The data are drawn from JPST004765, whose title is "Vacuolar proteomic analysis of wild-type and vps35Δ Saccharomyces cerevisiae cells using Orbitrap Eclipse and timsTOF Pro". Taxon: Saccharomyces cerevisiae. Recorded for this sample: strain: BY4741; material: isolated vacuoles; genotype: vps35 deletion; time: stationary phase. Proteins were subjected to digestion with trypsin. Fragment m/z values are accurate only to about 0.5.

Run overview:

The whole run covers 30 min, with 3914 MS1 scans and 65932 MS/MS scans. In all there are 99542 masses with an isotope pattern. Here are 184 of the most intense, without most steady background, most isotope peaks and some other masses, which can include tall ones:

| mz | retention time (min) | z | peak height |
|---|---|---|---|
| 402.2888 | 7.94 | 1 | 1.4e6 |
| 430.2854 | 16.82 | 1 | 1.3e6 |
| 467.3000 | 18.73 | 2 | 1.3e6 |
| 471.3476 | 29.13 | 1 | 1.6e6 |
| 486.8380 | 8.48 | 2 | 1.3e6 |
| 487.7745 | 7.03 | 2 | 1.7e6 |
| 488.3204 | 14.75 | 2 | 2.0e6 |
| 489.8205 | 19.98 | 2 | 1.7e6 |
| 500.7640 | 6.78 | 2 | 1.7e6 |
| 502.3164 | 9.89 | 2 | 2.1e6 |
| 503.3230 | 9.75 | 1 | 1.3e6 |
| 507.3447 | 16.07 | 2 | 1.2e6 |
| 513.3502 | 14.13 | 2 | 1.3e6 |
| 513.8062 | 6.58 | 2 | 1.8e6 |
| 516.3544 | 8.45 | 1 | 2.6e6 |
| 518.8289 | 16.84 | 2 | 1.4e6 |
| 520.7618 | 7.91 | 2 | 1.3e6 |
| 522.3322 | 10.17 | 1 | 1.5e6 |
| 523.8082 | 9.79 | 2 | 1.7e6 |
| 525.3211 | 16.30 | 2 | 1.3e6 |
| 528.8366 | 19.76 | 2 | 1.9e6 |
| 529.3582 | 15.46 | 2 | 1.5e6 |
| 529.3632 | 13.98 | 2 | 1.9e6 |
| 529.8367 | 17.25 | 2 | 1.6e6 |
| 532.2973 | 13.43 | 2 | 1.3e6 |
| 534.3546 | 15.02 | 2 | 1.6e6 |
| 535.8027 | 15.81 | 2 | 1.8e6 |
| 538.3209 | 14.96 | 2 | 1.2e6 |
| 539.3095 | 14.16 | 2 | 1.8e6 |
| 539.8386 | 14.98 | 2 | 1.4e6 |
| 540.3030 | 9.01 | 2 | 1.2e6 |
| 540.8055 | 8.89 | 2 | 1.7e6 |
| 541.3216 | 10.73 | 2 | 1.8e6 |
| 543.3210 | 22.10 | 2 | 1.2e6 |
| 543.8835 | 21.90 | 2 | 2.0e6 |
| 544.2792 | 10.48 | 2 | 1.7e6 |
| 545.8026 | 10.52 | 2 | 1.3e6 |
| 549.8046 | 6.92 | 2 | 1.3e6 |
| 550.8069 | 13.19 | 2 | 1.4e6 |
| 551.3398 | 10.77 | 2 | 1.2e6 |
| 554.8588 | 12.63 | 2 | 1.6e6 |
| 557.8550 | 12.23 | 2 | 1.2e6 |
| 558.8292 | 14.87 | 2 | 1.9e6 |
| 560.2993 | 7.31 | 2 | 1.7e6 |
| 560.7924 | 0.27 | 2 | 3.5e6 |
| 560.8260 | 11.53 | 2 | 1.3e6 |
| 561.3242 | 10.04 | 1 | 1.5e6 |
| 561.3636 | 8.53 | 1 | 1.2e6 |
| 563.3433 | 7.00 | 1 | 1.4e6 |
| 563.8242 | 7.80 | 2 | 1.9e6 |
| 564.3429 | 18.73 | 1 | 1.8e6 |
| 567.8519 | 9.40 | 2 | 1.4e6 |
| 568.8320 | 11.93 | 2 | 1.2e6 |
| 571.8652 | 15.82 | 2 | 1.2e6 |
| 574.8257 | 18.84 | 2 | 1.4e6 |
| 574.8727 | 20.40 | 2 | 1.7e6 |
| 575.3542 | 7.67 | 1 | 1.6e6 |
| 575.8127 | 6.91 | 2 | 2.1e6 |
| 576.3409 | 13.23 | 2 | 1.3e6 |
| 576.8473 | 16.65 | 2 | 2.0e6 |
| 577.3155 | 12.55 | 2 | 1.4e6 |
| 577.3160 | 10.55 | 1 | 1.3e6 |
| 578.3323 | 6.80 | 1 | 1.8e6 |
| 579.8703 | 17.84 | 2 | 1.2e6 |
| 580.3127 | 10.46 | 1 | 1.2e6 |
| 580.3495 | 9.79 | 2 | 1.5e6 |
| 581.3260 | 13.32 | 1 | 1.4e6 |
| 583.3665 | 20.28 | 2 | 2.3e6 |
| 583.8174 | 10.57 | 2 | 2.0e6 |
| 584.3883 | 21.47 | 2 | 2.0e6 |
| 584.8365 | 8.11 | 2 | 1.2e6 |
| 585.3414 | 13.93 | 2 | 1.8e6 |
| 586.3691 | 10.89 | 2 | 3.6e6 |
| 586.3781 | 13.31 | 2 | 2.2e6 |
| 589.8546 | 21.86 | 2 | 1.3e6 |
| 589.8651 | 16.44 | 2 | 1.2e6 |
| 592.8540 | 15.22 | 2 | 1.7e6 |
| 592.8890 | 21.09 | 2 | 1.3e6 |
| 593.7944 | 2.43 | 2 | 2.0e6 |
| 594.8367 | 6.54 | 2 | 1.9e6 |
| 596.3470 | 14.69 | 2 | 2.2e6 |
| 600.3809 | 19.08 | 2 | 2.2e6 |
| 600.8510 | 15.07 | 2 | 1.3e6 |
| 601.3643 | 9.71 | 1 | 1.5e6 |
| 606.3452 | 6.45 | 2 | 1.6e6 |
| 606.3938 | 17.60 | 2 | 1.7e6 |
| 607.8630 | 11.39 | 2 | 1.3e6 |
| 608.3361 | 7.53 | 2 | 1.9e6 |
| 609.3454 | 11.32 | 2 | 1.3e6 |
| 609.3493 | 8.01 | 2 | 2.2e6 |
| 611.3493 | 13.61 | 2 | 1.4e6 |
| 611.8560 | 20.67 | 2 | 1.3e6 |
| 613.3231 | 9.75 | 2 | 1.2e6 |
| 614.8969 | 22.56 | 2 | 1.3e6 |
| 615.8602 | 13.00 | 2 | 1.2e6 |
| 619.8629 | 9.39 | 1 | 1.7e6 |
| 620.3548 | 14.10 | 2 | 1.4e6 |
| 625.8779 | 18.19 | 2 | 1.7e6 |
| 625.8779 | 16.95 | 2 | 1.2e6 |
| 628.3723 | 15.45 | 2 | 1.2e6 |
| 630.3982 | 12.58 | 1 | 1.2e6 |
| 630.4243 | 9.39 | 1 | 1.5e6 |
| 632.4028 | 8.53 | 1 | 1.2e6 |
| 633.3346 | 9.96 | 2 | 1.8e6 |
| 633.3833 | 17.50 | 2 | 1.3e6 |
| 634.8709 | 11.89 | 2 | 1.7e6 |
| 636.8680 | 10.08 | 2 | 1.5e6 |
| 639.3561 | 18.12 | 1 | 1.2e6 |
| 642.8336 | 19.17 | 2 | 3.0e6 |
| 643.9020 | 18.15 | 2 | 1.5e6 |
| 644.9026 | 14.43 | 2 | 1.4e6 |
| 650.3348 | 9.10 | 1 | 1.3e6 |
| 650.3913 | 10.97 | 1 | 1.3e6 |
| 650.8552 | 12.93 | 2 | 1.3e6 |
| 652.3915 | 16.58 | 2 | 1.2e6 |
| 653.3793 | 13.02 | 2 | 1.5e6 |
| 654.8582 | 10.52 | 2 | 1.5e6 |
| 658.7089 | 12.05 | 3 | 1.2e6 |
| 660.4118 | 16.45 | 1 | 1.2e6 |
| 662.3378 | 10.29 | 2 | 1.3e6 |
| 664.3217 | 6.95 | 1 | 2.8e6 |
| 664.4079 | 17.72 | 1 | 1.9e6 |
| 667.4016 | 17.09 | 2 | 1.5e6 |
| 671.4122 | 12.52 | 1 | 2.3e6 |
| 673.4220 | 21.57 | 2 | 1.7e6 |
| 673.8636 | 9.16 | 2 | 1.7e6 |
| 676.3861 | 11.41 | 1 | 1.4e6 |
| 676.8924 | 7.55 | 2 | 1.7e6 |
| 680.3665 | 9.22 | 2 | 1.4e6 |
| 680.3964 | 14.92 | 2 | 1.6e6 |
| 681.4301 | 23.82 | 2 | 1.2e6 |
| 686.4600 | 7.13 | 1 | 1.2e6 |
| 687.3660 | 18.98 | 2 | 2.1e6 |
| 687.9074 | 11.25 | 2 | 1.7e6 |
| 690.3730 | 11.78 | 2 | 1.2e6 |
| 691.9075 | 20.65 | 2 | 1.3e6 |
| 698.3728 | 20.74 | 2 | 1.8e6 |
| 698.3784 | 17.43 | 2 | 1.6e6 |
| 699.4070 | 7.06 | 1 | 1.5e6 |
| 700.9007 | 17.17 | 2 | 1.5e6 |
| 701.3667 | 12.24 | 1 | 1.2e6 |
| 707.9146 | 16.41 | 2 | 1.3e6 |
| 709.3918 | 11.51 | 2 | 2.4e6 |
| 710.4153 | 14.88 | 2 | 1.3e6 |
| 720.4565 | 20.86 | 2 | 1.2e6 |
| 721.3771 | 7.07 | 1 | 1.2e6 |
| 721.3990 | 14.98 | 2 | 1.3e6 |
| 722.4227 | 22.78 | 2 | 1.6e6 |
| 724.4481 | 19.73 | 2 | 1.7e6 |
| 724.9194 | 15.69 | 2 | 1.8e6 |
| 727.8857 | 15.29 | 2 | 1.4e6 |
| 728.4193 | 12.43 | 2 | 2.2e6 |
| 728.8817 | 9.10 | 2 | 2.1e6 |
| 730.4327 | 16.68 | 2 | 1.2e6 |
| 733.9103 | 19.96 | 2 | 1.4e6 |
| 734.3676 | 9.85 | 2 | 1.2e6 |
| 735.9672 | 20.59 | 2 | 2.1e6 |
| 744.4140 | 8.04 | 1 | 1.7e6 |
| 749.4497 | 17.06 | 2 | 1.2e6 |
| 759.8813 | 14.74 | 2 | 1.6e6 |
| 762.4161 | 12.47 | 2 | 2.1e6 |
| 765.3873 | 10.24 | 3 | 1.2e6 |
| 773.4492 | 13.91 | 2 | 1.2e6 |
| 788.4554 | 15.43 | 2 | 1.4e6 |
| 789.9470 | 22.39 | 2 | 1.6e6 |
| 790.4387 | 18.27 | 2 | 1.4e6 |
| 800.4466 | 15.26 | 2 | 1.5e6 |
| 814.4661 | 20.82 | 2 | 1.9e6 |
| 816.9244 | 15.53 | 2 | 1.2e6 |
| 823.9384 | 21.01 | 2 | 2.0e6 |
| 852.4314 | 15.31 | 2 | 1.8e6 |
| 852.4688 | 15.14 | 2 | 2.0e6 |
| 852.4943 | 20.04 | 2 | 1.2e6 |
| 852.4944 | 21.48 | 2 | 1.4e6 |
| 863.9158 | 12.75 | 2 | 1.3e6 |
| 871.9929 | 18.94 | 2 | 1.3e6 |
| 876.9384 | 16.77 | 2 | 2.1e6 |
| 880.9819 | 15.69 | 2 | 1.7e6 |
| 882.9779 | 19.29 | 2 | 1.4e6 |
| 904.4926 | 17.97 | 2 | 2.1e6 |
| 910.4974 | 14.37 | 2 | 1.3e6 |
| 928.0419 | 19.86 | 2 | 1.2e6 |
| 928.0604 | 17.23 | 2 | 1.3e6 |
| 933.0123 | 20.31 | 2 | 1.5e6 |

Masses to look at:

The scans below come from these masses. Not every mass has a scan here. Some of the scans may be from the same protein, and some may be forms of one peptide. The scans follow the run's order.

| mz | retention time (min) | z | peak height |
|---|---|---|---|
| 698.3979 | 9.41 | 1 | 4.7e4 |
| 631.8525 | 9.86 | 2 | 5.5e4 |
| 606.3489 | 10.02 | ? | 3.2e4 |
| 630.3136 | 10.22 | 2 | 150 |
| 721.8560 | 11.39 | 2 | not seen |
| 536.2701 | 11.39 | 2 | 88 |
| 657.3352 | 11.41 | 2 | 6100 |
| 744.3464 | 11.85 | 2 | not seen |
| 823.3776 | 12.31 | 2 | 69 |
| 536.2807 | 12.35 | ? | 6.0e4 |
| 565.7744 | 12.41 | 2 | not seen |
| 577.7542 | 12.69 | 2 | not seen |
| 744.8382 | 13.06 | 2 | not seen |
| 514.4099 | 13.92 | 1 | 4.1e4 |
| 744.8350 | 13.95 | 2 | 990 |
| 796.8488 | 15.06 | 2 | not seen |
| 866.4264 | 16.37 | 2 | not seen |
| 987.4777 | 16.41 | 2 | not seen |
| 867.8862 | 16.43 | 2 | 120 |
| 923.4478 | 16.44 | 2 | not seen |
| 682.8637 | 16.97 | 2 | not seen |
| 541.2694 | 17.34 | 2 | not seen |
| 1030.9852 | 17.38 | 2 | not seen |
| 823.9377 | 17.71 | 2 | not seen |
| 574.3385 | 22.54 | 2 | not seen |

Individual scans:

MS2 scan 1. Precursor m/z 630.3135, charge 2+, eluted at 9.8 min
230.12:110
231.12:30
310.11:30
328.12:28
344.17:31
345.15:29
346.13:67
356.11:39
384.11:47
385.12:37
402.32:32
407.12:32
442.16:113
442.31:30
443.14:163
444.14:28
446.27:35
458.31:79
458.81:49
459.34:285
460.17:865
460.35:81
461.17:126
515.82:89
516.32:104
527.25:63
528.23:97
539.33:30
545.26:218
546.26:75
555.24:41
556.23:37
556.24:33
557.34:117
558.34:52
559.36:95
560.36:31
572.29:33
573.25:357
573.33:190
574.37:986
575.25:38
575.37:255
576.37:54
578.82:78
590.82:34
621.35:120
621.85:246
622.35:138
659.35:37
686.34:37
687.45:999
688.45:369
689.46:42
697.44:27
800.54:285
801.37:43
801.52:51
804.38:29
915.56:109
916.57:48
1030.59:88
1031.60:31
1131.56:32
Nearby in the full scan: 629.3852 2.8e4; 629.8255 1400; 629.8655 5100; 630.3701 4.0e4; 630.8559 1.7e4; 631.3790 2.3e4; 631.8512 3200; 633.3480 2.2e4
Putative IDs:
1) NDDDIIN(deam)GVRK, probability 99%
Protein: Vacuolar protein 8 (VAC8, P39968)
Annotation:
230.12  b2
328.12  b3-NH3
345.15  b3
402.32  y3
442.16  b4-H2O
442.31  y4-NH3
443.14  b4-NH3
444.14  b4-NH3+i
458.31  y8(2+)
459.34  y4
460.17  b4
515.82  y9(2+)
545.26  a5
555.24  b5-H2O
557.34  y5-NH3 or b10(2+)
573.25  b5
574.37  y5
575.25  y5+i
621.35  precursor-H2O(2+)
686.34  b6
687.45  y6
688.45  y6+i
800.54  y7
801.37  b7
915.56  y8
916.57  y8+i
1030.59  y9
1031.60  y9+i

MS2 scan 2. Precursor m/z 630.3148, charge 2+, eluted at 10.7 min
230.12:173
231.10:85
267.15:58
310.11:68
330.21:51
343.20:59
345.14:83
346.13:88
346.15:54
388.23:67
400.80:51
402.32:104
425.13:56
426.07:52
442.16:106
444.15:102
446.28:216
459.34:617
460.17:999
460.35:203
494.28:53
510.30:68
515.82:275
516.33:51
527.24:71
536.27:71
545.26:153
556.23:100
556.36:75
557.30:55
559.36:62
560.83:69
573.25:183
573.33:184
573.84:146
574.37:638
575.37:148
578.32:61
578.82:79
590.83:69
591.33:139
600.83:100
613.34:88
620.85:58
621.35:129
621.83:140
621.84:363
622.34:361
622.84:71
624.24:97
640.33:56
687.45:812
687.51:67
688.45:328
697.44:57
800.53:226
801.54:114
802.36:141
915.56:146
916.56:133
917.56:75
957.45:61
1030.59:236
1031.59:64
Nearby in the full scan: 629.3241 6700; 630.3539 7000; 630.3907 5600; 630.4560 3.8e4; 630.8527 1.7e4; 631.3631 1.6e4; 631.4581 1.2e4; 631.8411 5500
Same precursor as scan 1. Recurring here: that scan's y3, y4, y5, y6, y7, y8, y9 and y9(2+).
Putative IDs:
1) NDDDIIN(deam)GVRK, probability 99%
Protein: Vacuolar protein 8 (VAC8, P39968)
Annotation:
230.12  b2
345.14  b3
400.80  y7(2+)
402.32  y3
442.16  b4-H2O
459.34  y4
460.17  b4
515.82  y9(2+)
545.26  a5
556.23  b5-NH3
573.25  b5
574.37  y5
575.37  y5+i
621.35  precursor-H2O(2+)
687.45  y6
800.53  y7
801.54  y7+i
915.56  y8
957.45  b9
1030.59  y9
1031.59  y9+i

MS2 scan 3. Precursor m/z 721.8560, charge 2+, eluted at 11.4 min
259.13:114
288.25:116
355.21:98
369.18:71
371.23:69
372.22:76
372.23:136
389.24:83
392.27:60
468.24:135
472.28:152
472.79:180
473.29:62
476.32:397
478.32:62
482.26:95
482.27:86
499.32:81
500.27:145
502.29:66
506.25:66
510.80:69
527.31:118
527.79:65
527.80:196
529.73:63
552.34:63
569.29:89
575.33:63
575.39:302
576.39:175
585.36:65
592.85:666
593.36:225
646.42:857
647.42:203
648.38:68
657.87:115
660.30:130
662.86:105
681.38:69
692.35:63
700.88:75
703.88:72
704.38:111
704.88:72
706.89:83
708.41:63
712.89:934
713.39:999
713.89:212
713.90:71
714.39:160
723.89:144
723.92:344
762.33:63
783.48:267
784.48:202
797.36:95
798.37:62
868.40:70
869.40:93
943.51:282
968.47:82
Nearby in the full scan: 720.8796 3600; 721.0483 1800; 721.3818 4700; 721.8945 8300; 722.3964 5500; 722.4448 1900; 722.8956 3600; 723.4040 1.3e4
Putative IDs:
1) EEIQC(cam)HAVSTLR, probability 99%
Protein: Vacuolar protein 8 (VAC8, P39968)
Annotation:
259.13  b2
288.25  y2
371.23  y3-H2O
372.23  b3
389.24  y3
392.27  y7(2+)
472.28  a4 or y8(2+)
476.32  y4
482.26  b4-H2O
500.27  b4
575.39  y5
592.85  y10(2+)
646.42  y6
647.42  y6+i
660.30  b5
712.89  precursor-H2O(2+)
783.48  y7
797.36  b6
798.37  b6+i
868.40  b7
943.51  y8

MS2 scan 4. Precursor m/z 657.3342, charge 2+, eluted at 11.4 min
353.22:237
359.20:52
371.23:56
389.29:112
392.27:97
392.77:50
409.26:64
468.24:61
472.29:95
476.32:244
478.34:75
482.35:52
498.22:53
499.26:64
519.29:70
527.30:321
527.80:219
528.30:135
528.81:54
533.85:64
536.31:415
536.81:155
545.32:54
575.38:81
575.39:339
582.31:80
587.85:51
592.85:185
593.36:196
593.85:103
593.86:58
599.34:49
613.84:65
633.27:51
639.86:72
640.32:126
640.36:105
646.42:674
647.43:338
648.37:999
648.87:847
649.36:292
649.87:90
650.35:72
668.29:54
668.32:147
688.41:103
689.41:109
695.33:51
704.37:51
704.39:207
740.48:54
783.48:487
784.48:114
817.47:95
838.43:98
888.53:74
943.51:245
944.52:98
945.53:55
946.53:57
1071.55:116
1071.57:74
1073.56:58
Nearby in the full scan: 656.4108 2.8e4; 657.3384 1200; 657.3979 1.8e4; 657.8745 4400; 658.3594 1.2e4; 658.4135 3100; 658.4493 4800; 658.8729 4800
Against scan 3, the neutral mass is about 129.04 Da lighter. Recurring here: scan 3's y3, y4, y5, y6, y7, y7(2+), y8 and y10(2+). Shifted by that mass: scan 3's b6 to 668.32 (b5 here).
Putative IDs:
1) EIQC(cam)HAVSTLR, probability 99%
Protein: Vacuolar protein 8 (VAC8, P39968)
Annotation:
353.22  b3-H2O
389.29  y3
392.27  y7(2+)
472.29  y8(2+)
476.32  y4
527.30  y9-H2O(2+)
536.31  y9(2+)
575.39  y5
592.85  y10(2+)
640.32  a5
646.42  y6
647.43  y6+i
648.37  precursor-H2O(2+)
668.32  b5
783.48  y7
784.48  y7+i
838.43  b7
943.51  y8
944.52  y8+i
1071.55  y9

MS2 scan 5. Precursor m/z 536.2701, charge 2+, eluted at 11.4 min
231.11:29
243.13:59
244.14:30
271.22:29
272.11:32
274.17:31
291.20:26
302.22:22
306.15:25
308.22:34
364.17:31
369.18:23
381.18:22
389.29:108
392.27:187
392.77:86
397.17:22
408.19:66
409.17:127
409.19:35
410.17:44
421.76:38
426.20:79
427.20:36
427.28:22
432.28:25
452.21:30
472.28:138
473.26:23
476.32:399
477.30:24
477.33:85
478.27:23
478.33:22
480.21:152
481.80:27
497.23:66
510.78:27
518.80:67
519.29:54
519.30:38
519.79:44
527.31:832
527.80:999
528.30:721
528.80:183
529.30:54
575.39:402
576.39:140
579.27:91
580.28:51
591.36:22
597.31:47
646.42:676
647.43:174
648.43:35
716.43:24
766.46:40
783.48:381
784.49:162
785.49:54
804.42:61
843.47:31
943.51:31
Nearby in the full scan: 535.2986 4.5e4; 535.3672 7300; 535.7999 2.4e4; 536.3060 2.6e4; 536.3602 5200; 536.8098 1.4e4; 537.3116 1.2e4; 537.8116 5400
Compared with scan 4, the neutral mass is about 242.13 Da lighter. The peaks in common include that scan's y3, y4, y5, y6, y7, y7(2+), y8 and y8(2+). Shifted by that mass: scan 4's b5 to 426.20 (b3 here).
Putative IDs:
1) QC(cam)HAVSTLR, probability 99%
Protein: Vacuolar protein 8 (VAC8, P39968)
Annotation:
272.11  b2-NH3
389.29  y3
392.27  y7(2+)
408.19  b3-H2O
409.17  b3-NH3
426.20  b3
472.28  y8(2+)
476.32  y4
477.30  y4+i
480.21  b4-NH3
497.23  b4
527.31  precursor-H2O(2+)
575.39  y5
576.39  y5+i
579.27  b5-NH3
646.42  y6
647.43  y6+i
783.48  y7
784.49  y7+i
943.51  y8

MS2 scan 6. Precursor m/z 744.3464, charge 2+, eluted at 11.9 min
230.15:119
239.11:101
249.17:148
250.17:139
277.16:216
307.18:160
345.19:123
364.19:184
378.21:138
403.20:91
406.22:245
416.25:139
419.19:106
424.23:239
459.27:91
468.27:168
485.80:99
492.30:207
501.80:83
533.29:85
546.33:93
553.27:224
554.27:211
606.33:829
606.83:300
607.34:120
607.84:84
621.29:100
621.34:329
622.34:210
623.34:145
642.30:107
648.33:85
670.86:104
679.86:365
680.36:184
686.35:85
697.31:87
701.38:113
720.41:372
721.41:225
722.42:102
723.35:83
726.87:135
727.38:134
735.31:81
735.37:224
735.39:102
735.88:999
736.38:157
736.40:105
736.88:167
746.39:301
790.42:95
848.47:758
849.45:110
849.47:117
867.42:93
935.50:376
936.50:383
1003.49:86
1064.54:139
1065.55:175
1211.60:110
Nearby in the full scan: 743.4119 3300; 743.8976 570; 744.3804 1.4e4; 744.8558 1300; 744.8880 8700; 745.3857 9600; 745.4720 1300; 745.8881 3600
Putative IDs:
1) EFFESGAVEK(cam)C(cam)K, probability 70%
2) EFFESGAVEKC(cam)K(cam), probability 5%
3) anything else, probability 25%
Protein: Vacuolar protein 8 (VAC8, P39968), if the peptide is right
Annotation (top candidate):
249.17  a2
277.16  b2
307.18  y2
406.22  b3-H2O
424.23  b3
468.27  y8(2+)
492.30  y3
553.27  b4
606.33  y10(2+)
621.34  y4
679.86  y11(2+)
697.31  b6
720.41  y5
721.41  y5+i
735.37  precursor-H2O(2+)
848.47  y7
867.42  b8
935.50  y8
1064.54  y9
1211.60  y10

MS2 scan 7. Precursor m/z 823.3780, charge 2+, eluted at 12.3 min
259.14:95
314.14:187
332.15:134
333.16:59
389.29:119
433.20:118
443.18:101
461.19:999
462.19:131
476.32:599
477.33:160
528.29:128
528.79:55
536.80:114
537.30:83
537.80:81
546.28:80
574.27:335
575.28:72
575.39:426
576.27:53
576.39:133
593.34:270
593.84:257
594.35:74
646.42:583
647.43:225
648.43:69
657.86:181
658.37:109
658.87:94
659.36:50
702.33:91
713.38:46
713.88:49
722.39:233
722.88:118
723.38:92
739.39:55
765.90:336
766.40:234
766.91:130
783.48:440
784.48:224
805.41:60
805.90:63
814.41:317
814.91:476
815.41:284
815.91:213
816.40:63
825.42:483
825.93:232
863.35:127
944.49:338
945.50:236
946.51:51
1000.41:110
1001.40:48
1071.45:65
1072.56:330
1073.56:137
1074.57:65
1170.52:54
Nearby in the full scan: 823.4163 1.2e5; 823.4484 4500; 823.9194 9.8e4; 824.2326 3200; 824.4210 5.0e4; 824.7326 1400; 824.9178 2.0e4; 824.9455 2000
Compared with scan 3, this peptide measures about 203.04 Da heavier. The peaks in common include scan 3's y3, y4, y5, y6, y7 and y10(2+). Shifted by that mass: scan 3's b5 to 863.35 (b7 here), b6 to 1000.41 (b8 here), b7 to 1071.45 (b9 here).
Putative IDs:
1) DSEEIQ(deam)C(cam)HAVSTLR, probability 65%
2) anything else, probability 35%
Protein: Vacuolar protein 8 (VAC8, P39968), if the peptide is right
Annotation:
314.14  b3-H2O
332.15  b3
389.29  y3
433.20  a4
443.18  b4-H2O
461.19  b4
462.19  b4+i
476.32  y4
477.33  y4+i
536.80  y9(2+)
546.28  a5
574.27  b5
575.39  y5
576.27  y5+i
593.34  y10(2+)
646.42  y6
647.43  y6+i
657.86  y11(2+)
713.38  y12-H2O(2+)
722.39  y12(2+)
765.90  y13(2+)
783.48  y7
784.48  y7+i
814.41  precursor-H2O(2+)
863.35  b7
1000.41  b8
1001.40  b8+i
1071.45  b9
1072.56  y9
1073.56  y9+i
1170.52  b10

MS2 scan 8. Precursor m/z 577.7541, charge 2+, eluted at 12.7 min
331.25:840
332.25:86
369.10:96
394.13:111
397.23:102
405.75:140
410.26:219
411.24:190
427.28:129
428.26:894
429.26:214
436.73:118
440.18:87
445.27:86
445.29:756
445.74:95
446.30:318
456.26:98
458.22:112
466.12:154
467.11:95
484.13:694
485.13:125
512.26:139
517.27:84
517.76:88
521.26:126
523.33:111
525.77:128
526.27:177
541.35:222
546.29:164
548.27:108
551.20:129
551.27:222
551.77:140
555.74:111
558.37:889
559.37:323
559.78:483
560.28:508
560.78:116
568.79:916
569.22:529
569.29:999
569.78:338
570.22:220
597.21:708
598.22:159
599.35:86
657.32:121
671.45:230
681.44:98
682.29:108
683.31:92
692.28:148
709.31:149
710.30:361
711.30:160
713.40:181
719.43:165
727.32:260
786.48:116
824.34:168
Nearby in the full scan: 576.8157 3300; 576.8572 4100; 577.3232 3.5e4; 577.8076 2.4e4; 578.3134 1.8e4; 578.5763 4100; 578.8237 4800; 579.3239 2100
Putative IDs:
1) NDDDIINGVR and an aluminium ion in place of three protons (+23.958 Da), position not fixed by the fragments, probability 90%
Protein: Vacuolar protein 8 (VAC8, P39968)
Annotation:
331.25  y3
369.10  b3
427.28  y4-H2O
445.29  y4
466.12  b4-H2O
484.13  b4
485.13  b4+i
541.35  y5-NH3
558.37  y5
559.37  y5+i
568.79  precursor-H2O(2+)
597.21  b5
598.22  b5+i
671.45  y6
692.28  b6-H2O
710.30  b6
711.30  b6+i
786.48  y7
824.34  b7

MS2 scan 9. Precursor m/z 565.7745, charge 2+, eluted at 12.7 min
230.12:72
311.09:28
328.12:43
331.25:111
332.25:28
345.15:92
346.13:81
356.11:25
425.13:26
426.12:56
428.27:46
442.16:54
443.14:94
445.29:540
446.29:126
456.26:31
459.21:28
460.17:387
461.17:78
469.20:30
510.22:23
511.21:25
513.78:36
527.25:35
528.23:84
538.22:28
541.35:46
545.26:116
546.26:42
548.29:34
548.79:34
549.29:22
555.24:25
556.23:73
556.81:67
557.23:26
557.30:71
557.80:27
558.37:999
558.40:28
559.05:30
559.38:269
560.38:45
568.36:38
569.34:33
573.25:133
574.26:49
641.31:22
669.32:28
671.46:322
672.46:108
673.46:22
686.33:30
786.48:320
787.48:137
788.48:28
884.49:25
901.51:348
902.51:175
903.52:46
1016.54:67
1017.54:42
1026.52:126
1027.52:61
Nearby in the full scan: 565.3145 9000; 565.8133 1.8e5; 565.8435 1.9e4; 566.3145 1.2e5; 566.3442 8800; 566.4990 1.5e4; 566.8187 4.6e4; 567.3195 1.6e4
Against scan 8, this peptide measures about 23.96 Da lighter. Shared peaks include that scan's y3, y4, y5, y6 and y7. Moved by the same mass: that scan's b3 to 345.15, b4 to 460.17, b5 to 573.25, b6 to 686.33.
Putative IDs:
1) NDDDIINGVR, probability 99%
Protein: Vacuolar protein 8 (VAC8, P39968)
Annotation:
230.12  b2
328.12  b3-NH3
331.25  y3
345.15  b3
428.27  y4-NH3
442.16  b4-H2O
443.14  b4-NH3
445.29  y4
446.29  y4+i
460.17  b4
461.17  b4+i
541.35  y5-NH3
545.26  a5
555.24  b5-H2O
556.23  b5-NH3
556.81  precursor-H2O(2+)
558.37  y5
573.25  b5
574.26  b5+i
669.32  b6-NH3
671.46  y6
672.46  y6+i
686.33  b6
786.48  y7
787.48  y7+i
884.49  y8-NH3
901.51  y8
902.51  y8+i
1016.54  y9
1017.54  y9+i

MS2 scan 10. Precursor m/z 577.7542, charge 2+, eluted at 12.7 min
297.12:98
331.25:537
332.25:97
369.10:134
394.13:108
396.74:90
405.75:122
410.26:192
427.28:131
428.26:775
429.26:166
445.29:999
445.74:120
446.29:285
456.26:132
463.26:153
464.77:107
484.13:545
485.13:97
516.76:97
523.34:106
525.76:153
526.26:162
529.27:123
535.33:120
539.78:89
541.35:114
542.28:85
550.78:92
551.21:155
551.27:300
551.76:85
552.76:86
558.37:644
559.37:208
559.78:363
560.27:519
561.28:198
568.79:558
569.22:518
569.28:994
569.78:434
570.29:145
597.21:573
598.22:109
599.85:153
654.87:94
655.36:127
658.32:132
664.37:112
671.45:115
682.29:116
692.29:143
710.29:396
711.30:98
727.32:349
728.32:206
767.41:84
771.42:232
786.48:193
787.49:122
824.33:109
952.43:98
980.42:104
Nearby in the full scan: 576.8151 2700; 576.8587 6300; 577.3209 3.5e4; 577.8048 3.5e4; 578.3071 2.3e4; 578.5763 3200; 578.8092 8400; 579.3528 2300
The same precursor as scan 8 and at about the same time. Shared peaks include scan 8's b5, b6, b7, y3, y4, y5, y6 and y7.
Putative IDs:
1) NDDDIINGVR plus an aluminium ion in place of three protons (+23.958 Da), site not determined, probability 90%
Protein: Vacuolar protein 8 (VAC8, P39968)
Annotation:
331.25  y3
369.10  b3
427.28  y4-H2O
428.26  y4-NH3
429.26  y4-NH3+i
445.29  y4
463.26  y8(2+)
484.13  b4
485.13  b4+i
541.35  y5-NH3
558.37  y5
559.37  y5+i
568.79  precursor-H2O(2+)
597.21  b5
598.22  b5+i
671.45  y6
692.29  b6-H2O
710.29  b6
711.30  b6+i
786.48  y7
787.49  y7+i
824.33  b7
980.42  b9

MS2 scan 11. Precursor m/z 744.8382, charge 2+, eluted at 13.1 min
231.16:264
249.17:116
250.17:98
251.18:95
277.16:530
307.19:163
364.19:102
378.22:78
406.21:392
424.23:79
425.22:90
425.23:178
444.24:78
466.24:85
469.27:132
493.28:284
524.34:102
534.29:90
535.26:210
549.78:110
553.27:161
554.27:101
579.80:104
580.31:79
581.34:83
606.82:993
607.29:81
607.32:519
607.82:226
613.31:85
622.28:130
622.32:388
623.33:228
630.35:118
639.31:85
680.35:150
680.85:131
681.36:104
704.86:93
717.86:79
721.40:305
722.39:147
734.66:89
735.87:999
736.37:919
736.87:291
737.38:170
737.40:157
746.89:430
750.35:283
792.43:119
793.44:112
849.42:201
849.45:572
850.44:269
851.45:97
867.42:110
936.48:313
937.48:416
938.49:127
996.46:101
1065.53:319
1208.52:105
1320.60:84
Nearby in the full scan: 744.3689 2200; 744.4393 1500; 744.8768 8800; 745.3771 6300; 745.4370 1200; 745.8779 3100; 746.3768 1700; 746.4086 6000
Putative IDs:
1) EFFESGAVEK(cm)C(cam)K, probability 75%
2) anything else, probability 25%
Protein: Vacuolar protein 8 (VAC8, P39968), if the peptide is right
Annotation:
249.17  a2
277.16  b2
307.19  y2
406.21  b3-H2O
424.23  b3
425.23  y7(2+)
493.28  y3
535.26  b4-H2O
553.27  b4
606.82  y10(2+)
622.32  y4
680.35  y11(2+)
721.40  y5
722.39  y5+i
735.87  precursor-H2O(2+)
750.35  b7-H2O
792.43  y6
849.45  y7
850.44  y7+i
867.42  b8
936.48  y8
996.46  b9
1065.53  y9

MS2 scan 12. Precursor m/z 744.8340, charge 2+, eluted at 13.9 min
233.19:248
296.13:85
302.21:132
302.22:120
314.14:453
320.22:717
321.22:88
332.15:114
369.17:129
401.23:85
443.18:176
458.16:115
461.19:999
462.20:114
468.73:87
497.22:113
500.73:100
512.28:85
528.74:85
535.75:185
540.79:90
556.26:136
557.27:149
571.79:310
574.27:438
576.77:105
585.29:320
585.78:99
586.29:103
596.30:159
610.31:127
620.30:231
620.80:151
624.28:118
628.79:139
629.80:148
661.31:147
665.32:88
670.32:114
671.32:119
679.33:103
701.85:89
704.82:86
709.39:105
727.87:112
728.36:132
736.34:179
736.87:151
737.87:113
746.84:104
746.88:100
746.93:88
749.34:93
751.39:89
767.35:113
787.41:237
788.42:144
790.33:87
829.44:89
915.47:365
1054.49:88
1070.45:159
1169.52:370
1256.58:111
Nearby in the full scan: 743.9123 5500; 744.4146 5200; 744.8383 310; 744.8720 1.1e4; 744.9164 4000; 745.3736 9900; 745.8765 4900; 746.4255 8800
Putative IDs:
1) DSEEIQC(cam)HAVSTL, probability 99%
Protein: Vacuolar protein 8 (VAC8, P39968)
Annotation:
233.19  y2
302.21  y3-H2O
314.14  b3-H2O or y6(2+)
320.22  y3
332.15  b3
401.23  y4-H2O
443.18  b4-H2O
461.19  b4
462.20  b4+i
556.26  b5-H2O
574.27  b5
585.29  b10(2+)
787.41  y7
788.42  y7+i
915.47  y8
1070.45  b9
1169.52  b10
1256.58  b11

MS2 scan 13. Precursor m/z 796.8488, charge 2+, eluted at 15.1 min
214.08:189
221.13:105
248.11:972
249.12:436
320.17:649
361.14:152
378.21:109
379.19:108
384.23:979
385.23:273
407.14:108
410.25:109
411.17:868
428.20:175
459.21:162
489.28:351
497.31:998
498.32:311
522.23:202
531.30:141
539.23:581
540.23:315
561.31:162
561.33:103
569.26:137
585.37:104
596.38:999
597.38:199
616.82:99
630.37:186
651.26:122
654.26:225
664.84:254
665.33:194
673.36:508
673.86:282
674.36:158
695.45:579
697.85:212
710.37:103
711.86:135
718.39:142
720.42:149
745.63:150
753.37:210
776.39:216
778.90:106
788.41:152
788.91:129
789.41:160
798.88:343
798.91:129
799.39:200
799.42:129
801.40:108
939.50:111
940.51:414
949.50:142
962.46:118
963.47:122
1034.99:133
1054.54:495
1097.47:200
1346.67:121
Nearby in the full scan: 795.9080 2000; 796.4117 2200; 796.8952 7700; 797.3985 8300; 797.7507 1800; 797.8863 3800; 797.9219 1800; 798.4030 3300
Putative IDs:
1) SC(cam)YQDDEVVIEVH, probability 99%
Protein: Protein YIM1 (YIM1, P28625)
Annotation:
248.11  b2
384.23  y3
385.23  y3+i
411.17  b3
497.31  y4
498.32  y4+i
522.23  b4-NH3
539.23  b4
596.38  y5
597.38  y5+i
654.26  b5
673.36  y11(2+)
695.45  y6
753.37  y12(2+)
939.50  y8
1054.54  y9

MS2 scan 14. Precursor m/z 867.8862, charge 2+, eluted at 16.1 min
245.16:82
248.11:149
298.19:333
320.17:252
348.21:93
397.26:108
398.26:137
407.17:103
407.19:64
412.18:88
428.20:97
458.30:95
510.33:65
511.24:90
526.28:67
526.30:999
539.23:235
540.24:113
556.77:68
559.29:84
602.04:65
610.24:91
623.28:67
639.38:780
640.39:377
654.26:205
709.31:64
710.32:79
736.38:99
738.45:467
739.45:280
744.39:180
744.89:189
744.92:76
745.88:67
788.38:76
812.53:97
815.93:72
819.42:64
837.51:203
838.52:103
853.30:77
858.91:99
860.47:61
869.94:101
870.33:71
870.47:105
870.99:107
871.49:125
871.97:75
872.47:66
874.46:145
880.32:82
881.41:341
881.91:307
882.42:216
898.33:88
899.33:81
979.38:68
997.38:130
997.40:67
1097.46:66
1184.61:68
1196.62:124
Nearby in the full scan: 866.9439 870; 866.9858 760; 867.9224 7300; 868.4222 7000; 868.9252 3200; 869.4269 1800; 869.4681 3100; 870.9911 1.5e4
Compared with scan 13, this peptide measures about 142.07 Da heavier. Recurring here: scan 13's b2, b4 and b5. Shifted by that mass: that scan's y3 to 526.30 (y5 here), y4 to 639.38 (y6 here), y5 to 738.45 (y7 here), y6 to 837.51 (y8 here), y9 to 1196.62 (y11 here).
Putative IDs:
1) SC(cam)YQDDEVVIEVHAA, probability 99%
Protein: Protein YIM1 (YIM1, P28625)
Annotation:
248.11  b2
298.19  y3
397.26  y4
511.24  a4
526.30  y5
539.23  b4
540.24  b4+i
639.38  y6
640.39  y6+i
654.26  b5
738.45  y7
739.45  y7+i
744.39  y13(2+)
819.42  y8-H2O
837.51  y8
838.52  y8+i
858.91  precursor-H2O(2+)
870.33  a7
880.32  b7-H2O
898.33  b7
979.38  b8-H2O
997.38  b8
1196.62  y11

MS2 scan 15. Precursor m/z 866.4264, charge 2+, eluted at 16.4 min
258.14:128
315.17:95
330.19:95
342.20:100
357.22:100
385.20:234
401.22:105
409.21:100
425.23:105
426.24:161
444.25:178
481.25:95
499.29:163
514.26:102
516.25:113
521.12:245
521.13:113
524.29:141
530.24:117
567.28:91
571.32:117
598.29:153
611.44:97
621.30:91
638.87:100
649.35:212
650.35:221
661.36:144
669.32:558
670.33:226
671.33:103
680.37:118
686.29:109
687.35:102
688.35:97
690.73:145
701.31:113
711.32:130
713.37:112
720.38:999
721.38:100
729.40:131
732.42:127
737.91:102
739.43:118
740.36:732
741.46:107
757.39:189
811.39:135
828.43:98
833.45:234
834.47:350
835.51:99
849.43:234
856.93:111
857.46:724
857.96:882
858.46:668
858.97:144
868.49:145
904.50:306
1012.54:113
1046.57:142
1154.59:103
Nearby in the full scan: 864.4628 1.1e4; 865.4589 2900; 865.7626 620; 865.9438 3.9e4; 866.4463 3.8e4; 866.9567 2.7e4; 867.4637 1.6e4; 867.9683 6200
Putative IDs:
1) QEVSGNAAAALANLC(cam)SR, probability 99%
Protein: Vacuolar protein 8 (VAC8, P39968)
Annotation:
258.14  b2
357.22  b3
426.24  b4-H2O
444.25  b4
598.29  b6-NH3
649.35  y5
669.32  b7-NH3
670.33  b7-NH3+i
686.29  b7
720.38  y6
721.38  y6+i
737.91  y15(2+)
739.43  b8-H2O
740.36  b8-NH3
741.46  b8-NH3+i
757.39  b8
811.39  b9-NH3
828.43  b9
833.45  y7
857.46  precursor-H2O(2+)
904.50  y8
1012.54  b11
1046.57  y10

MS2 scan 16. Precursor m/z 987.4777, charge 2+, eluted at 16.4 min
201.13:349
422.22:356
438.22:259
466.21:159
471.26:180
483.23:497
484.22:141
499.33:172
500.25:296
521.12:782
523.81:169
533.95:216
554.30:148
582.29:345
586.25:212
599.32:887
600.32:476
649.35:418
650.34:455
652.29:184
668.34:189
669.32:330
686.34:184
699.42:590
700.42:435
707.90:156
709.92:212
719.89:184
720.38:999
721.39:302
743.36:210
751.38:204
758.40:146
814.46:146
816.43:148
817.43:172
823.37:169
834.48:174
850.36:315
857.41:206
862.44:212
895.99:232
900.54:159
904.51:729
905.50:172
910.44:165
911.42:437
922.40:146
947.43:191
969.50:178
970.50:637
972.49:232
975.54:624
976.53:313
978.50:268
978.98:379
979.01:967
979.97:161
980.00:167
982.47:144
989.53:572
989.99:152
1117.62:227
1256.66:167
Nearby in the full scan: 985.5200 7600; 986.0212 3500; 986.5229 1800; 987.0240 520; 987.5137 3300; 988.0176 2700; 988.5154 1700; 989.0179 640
Against scan 15, the neutral mass is about 242.10 Da heavier. Recurring here: that scan's y5, y6 and y8. Moved by the same mass: that scan's b2 to 500.25 (b4 here), b3 to 599.32 (b5 here), b4 to 686.34 (b6 here).
Putative IDs:
1) QNQEVSGNAAAALANLC(cam)SR, probability 99%
Protein: Vacuolar protein 8 (VAC8, P39968)
Annotation:
422.22  y3
483.23  b4-NH3
484.22  b4-NH3+i
500.25  b4
523.81  y10(2+)
582.29  b5-NH3
599.32  b5
649.35  y5
668.34  b6-H2O
669.32  b6-NH3
686.34  b6
720.38  y6
721.39  y6+i
743.36  b7
816.43  y7-NH3
857.41  b8
904.51  y8
905.50  y8+i
910.44  b9-H2O
911.42  b9-NH3
975.54  y9
976.53  y9+i
978.50  precursor-H2O(2+)
982.47  b10-NH3
1117.62  y11

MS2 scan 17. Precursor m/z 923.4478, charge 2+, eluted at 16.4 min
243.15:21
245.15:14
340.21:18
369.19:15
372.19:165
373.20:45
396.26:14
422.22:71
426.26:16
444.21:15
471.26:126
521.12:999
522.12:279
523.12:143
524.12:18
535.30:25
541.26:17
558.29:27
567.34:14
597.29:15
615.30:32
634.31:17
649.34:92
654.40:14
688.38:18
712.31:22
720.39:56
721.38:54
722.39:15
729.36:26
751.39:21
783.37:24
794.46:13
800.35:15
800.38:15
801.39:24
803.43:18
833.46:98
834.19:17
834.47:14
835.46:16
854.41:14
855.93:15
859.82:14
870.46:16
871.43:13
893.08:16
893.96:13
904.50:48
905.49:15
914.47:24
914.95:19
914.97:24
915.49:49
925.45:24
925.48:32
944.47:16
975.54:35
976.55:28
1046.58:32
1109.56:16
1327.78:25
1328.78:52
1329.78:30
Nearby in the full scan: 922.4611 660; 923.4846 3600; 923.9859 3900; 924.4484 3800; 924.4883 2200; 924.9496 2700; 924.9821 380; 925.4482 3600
Relative to scan 15, this peptide measures about 114.04 Da heavier. Shared peaks include that scan's y5, y6, y7, y8 and y10. Shifted by that mass: scan 15's b2 to 372.19 (b3 here), b3 to 471.26 (b4 here), b4 to 558.29 (b5 here).
Putative IDs:
1) NQEVSGNAAAALANLC(cam)SR, probability 99%
Protein: Vacuolar protein 8 (VAC8, P39968)
Annotation:
243.15  b2
372.19  b3
373.20  b3+i
422.22  y3
471.26  b4
535.30  y4
558.29  b5
615.30  b6
649.34  y5
712.31  b7-NH3
720.39  y6
729.36  b7
783.37  b8-NH3
833.46  y7
904.50  y8
905.49  y8+i
925.48  b10-NH3
975.54  y9
1046.58  y10

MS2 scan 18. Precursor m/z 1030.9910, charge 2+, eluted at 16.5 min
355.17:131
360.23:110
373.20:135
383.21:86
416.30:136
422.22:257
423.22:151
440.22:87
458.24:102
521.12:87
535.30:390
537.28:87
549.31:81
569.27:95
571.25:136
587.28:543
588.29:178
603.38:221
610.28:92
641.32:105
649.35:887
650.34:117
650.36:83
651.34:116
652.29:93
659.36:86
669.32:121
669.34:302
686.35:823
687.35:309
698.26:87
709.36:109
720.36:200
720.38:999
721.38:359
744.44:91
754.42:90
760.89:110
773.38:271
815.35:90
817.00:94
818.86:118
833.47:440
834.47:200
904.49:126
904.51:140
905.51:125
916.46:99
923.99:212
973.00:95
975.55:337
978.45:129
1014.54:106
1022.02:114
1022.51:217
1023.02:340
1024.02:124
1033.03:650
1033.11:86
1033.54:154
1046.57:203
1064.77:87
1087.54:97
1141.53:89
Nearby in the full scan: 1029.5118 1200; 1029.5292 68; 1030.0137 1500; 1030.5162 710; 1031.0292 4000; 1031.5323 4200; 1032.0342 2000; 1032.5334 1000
Relative to scan 16, the neutral mass is about 87.03 Da heavier. Recurring here: that scan's y3, y5, y6, y8 and y9. Moved by the same mass: scan 16's b4 to 587.28 (b5 here), b5 to 686.35 (b6 here), b6 to 773.38 (b7 here).
Putative IDs:
1) SQNQEVSGNAAAALANLC(cam)SR, probability 99%
Protein: Vacuolar protein 8 (VAC8, P39968)
Annotation:
422.22  y3
440.22  b4-H2O
458.24  b4
535.30  y4
569.27  b5-H2O
587.28  b5
588.29  b5+i
649.35  y5
650.34  y5+i
669.34  b6-NH3
686.35  b6
687.35  b6+i
720.38  y6
721.38  y6+i
773.38  b7
833.47  y7
834.47  y7+i
904.51  y8
916.46  a9
975.55  y9
1022.02  precursor-H2O(2+)
1046.57  y10

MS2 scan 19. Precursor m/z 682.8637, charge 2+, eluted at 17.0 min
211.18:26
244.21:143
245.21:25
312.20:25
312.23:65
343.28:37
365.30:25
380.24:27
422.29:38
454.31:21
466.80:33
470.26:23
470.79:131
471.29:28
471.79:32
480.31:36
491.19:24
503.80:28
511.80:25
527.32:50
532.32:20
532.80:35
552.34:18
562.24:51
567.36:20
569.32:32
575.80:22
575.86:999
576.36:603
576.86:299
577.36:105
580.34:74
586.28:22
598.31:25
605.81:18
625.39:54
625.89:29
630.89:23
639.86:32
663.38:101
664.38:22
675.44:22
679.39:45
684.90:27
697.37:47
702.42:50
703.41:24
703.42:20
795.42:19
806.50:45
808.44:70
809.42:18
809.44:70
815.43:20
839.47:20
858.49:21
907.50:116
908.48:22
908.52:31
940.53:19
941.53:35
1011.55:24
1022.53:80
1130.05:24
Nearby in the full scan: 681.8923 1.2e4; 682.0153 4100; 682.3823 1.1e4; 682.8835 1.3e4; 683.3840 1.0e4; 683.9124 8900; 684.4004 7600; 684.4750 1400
Putative IDs:
1) DVPITHMVEVPK, probability 99%
Protein: Protein YIM1 (YIM1, P28625)
Annotation:
244.21  y2
312.23  b3
343.28  y3
454.31  y4-H2O
470.79  y8(2+)
527.32  y9(2+)
575.86  y10(2+)
625.39  y11(2+)
663.38  b6
664.38  b6+i
702.42  y6
703.41  y6+i
839.47  y7
940.53  y8
1022.53  b9

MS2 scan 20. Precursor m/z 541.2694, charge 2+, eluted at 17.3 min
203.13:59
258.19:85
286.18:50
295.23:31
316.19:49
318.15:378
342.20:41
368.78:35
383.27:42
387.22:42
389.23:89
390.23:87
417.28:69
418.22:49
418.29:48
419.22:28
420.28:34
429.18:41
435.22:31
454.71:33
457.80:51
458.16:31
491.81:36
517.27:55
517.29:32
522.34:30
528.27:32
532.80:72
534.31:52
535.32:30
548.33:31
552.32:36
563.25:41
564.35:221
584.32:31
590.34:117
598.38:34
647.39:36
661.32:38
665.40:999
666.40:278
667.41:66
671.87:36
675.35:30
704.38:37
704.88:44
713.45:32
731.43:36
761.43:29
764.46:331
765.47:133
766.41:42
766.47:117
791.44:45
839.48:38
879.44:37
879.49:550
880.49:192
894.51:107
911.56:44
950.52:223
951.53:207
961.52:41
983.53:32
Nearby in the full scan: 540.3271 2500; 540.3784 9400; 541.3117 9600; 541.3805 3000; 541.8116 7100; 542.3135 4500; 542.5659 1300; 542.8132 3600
Putative IDs:
1) MADVTFERL, probability 99%
Protein: Vacuolar protein 8 (VAC8, P39968)
Annotation:
203.13  b2
318.15  b3
389.23  a4
564.35  y4
665.40  y5
666.40  y5+i
764.46  y6
765.47  y6+i
879.49  y7
880.49  y7+i
950.52  y8 or b8

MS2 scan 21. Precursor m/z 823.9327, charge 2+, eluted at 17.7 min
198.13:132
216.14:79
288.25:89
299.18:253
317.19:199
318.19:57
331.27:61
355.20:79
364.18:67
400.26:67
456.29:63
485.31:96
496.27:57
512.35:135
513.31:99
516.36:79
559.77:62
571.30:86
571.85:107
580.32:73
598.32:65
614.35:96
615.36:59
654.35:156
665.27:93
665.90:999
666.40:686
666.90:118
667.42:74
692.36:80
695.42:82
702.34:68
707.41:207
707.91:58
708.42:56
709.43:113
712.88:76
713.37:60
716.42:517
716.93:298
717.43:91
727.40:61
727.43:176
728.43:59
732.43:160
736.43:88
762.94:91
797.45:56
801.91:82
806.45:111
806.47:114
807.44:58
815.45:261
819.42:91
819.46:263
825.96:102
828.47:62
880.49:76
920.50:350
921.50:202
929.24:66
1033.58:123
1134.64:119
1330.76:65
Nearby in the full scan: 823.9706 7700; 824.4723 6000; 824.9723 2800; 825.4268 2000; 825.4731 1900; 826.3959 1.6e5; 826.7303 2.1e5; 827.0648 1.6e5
Putative IDs:
1) NTTPVTITSSELDLR, probability 99%
Protein: Protein YIM1 (YIM1, P28625)
Annotation:
198.13  b2-H2O
216.14  b2
288.25  y2
299.18  b3-H2O
317.19  b3
485.31  a5
496.27  b5-NH3
513.31  b5
516.36  y4
614.35  b6
665.90  y12(2+)
707.41  y13-H2O(2+)
709.43  b7-H2O
716.42  y13(2+)
727.43  b7
728.43  b7+i
732.43  y6
819.46  y7
828.47  b8
920.50  y8
921.50  y8+i
1033.58  y9
1134.64  y10
1330.76  y12

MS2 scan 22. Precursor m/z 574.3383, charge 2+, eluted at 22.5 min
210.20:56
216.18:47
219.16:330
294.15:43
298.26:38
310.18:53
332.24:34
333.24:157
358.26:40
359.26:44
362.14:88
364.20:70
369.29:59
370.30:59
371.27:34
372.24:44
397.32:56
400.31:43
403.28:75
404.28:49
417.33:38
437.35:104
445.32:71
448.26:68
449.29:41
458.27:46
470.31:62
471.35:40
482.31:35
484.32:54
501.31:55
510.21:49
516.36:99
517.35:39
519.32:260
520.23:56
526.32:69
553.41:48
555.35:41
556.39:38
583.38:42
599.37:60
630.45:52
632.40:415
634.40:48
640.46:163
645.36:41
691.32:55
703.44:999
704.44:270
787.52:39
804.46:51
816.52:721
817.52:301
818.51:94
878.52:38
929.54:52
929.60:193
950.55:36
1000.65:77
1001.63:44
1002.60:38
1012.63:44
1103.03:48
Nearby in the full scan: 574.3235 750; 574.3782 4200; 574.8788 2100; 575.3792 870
Putative IDs:
1) FAILALADVSK, probability 99%
Protein: Vacuolar protein 8 (VAC8, P39968)
Annotation:
216.18  y2-H2O
219.16  b2
332.24  b3
333.24  y3
417.33  a4
445.32  b4
448.26  y4
501.31  y5-H2O
516.36  b5
517.35  b5+i
519.32  y5
520.23  y5+i
632.40  y6
703.44  y7
704.44  y7+i
787.52  a8
816.52  y8
817.52  y8+i
929.60  y9
1000.65  y10
1001.63  b10

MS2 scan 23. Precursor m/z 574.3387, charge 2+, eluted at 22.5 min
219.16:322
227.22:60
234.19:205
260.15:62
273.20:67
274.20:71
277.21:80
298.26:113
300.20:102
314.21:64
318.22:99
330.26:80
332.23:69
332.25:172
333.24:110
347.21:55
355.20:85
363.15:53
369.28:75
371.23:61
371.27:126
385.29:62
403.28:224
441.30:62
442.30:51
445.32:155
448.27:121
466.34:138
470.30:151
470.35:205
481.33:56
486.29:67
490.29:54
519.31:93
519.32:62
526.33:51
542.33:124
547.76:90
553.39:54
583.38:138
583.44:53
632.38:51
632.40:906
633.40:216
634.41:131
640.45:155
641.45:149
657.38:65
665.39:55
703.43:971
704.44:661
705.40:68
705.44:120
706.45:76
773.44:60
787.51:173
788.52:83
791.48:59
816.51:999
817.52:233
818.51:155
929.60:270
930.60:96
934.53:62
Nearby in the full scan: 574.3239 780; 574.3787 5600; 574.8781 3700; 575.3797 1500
Same precursor as scan 22 and at about the same time. Recurring here: that scan's b4, y3, y4, y5, y6, y7, y8 and y9.
Putative IDs:
1) FAILALADVSK, probability 99%
Protein: Vacuolar protein 8 (VAC8, P39968)
Annotation:
219.16  b2
234.19  y2
260.15  y5(2+)
314.21  b3-H2O
332.25  b3
333.24  y3
445.32  b4
448.27  y4
519.31  y5
632.40  y6
633.40  y6+i
703.43  y7
787.51  a8
816.51  y8
817.52  y8+i
929.60  y9
930.60  y9+i

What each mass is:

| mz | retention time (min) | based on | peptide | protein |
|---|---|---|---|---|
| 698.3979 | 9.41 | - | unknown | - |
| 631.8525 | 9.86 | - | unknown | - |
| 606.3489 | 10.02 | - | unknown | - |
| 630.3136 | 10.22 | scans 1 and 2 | NDDDIIN(deam)GVRK | VAC8 |
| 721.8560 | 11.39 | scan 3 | EEIQC(cam)HAVSTLR | VAC8 |
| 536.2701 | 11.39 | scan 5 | QC(cam)HAVSTLR | VAC8 |
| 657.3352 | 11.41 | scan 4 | EIQC(cam)HAVSTLR | VAC8 |
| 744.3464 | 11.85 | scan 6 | EFFESGAVEK(cam)C(cam)K (uncertain) | VAC8, if the peptide is right |
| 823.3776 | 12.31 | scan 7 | DSEEIQ(deam)C(cam)HAVSTLR (uncertain) | VAC8, if the peptide is right |
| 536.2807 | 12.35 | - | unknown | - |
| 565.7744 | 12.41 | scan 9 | NDDDIINGVR | VAC8 |
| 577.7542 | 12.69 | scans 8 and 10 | NDDDIINGVR with an aluminium ion in place of three protons (+23.958 Da) (unlocalised) | VAC8 |
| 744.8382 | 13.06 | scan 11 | EFFESGAVEK(cm)C(cam)K (uncertain) | VAC8, if the peptide is right |
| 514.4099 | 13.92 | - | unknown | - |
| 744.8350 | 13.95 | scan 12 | DSEEIQC(cam)HAVSTL | VAC8 |
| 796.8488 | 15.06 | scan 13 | SC(cam)YQDDEVVIEVH | YIM1 |
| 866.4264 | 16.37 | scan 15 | QEVSGNAAAALANLC(cam)SR | VAC8 |
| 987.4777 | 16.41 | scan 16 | QNQEVSGNAAAALANLC(cam)SR | VAC8 |
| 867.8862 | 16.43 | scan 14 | SC(cam)YQDDEVVIEVHAA | YIM1 |
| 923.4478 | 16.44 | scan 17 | NQEVSGNAAAALANLC(cam)SR | VAC8 |
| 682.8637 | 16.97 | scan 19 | DVPITHMVEVPK | YIM1 |
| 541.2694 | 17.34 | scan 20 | MADVTFERL | VAC8 |
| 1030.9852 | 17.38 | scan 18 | SQNQEVSGNAAAALANLC(cam)SR | VAC8 |
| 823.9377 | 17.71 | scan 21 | NTTPVTITSSELDLR | YIM1 |
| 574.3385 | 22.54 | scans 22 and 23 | FAILALADVSK | VAC8 |

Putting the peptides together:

- Scans 1, 2, 3, 4, 5, 8, 9, 10, 12, 15, 16, 17, 18, 20, 22 and 23: 12 peptides of Vacuolar protein 8 (VAC8, P39968). These scans cover residues 346-359, 400-410, 428-447 and 505-524 of its 578 residues. Scans 6, 7 and 11 may belong here too.
- Scans 13, 14, 19 and 21: 4 peptides of Protein YIM1 (YIM1, P28625). These scans cover residues 16-45 and 120-131 of its 365 residues.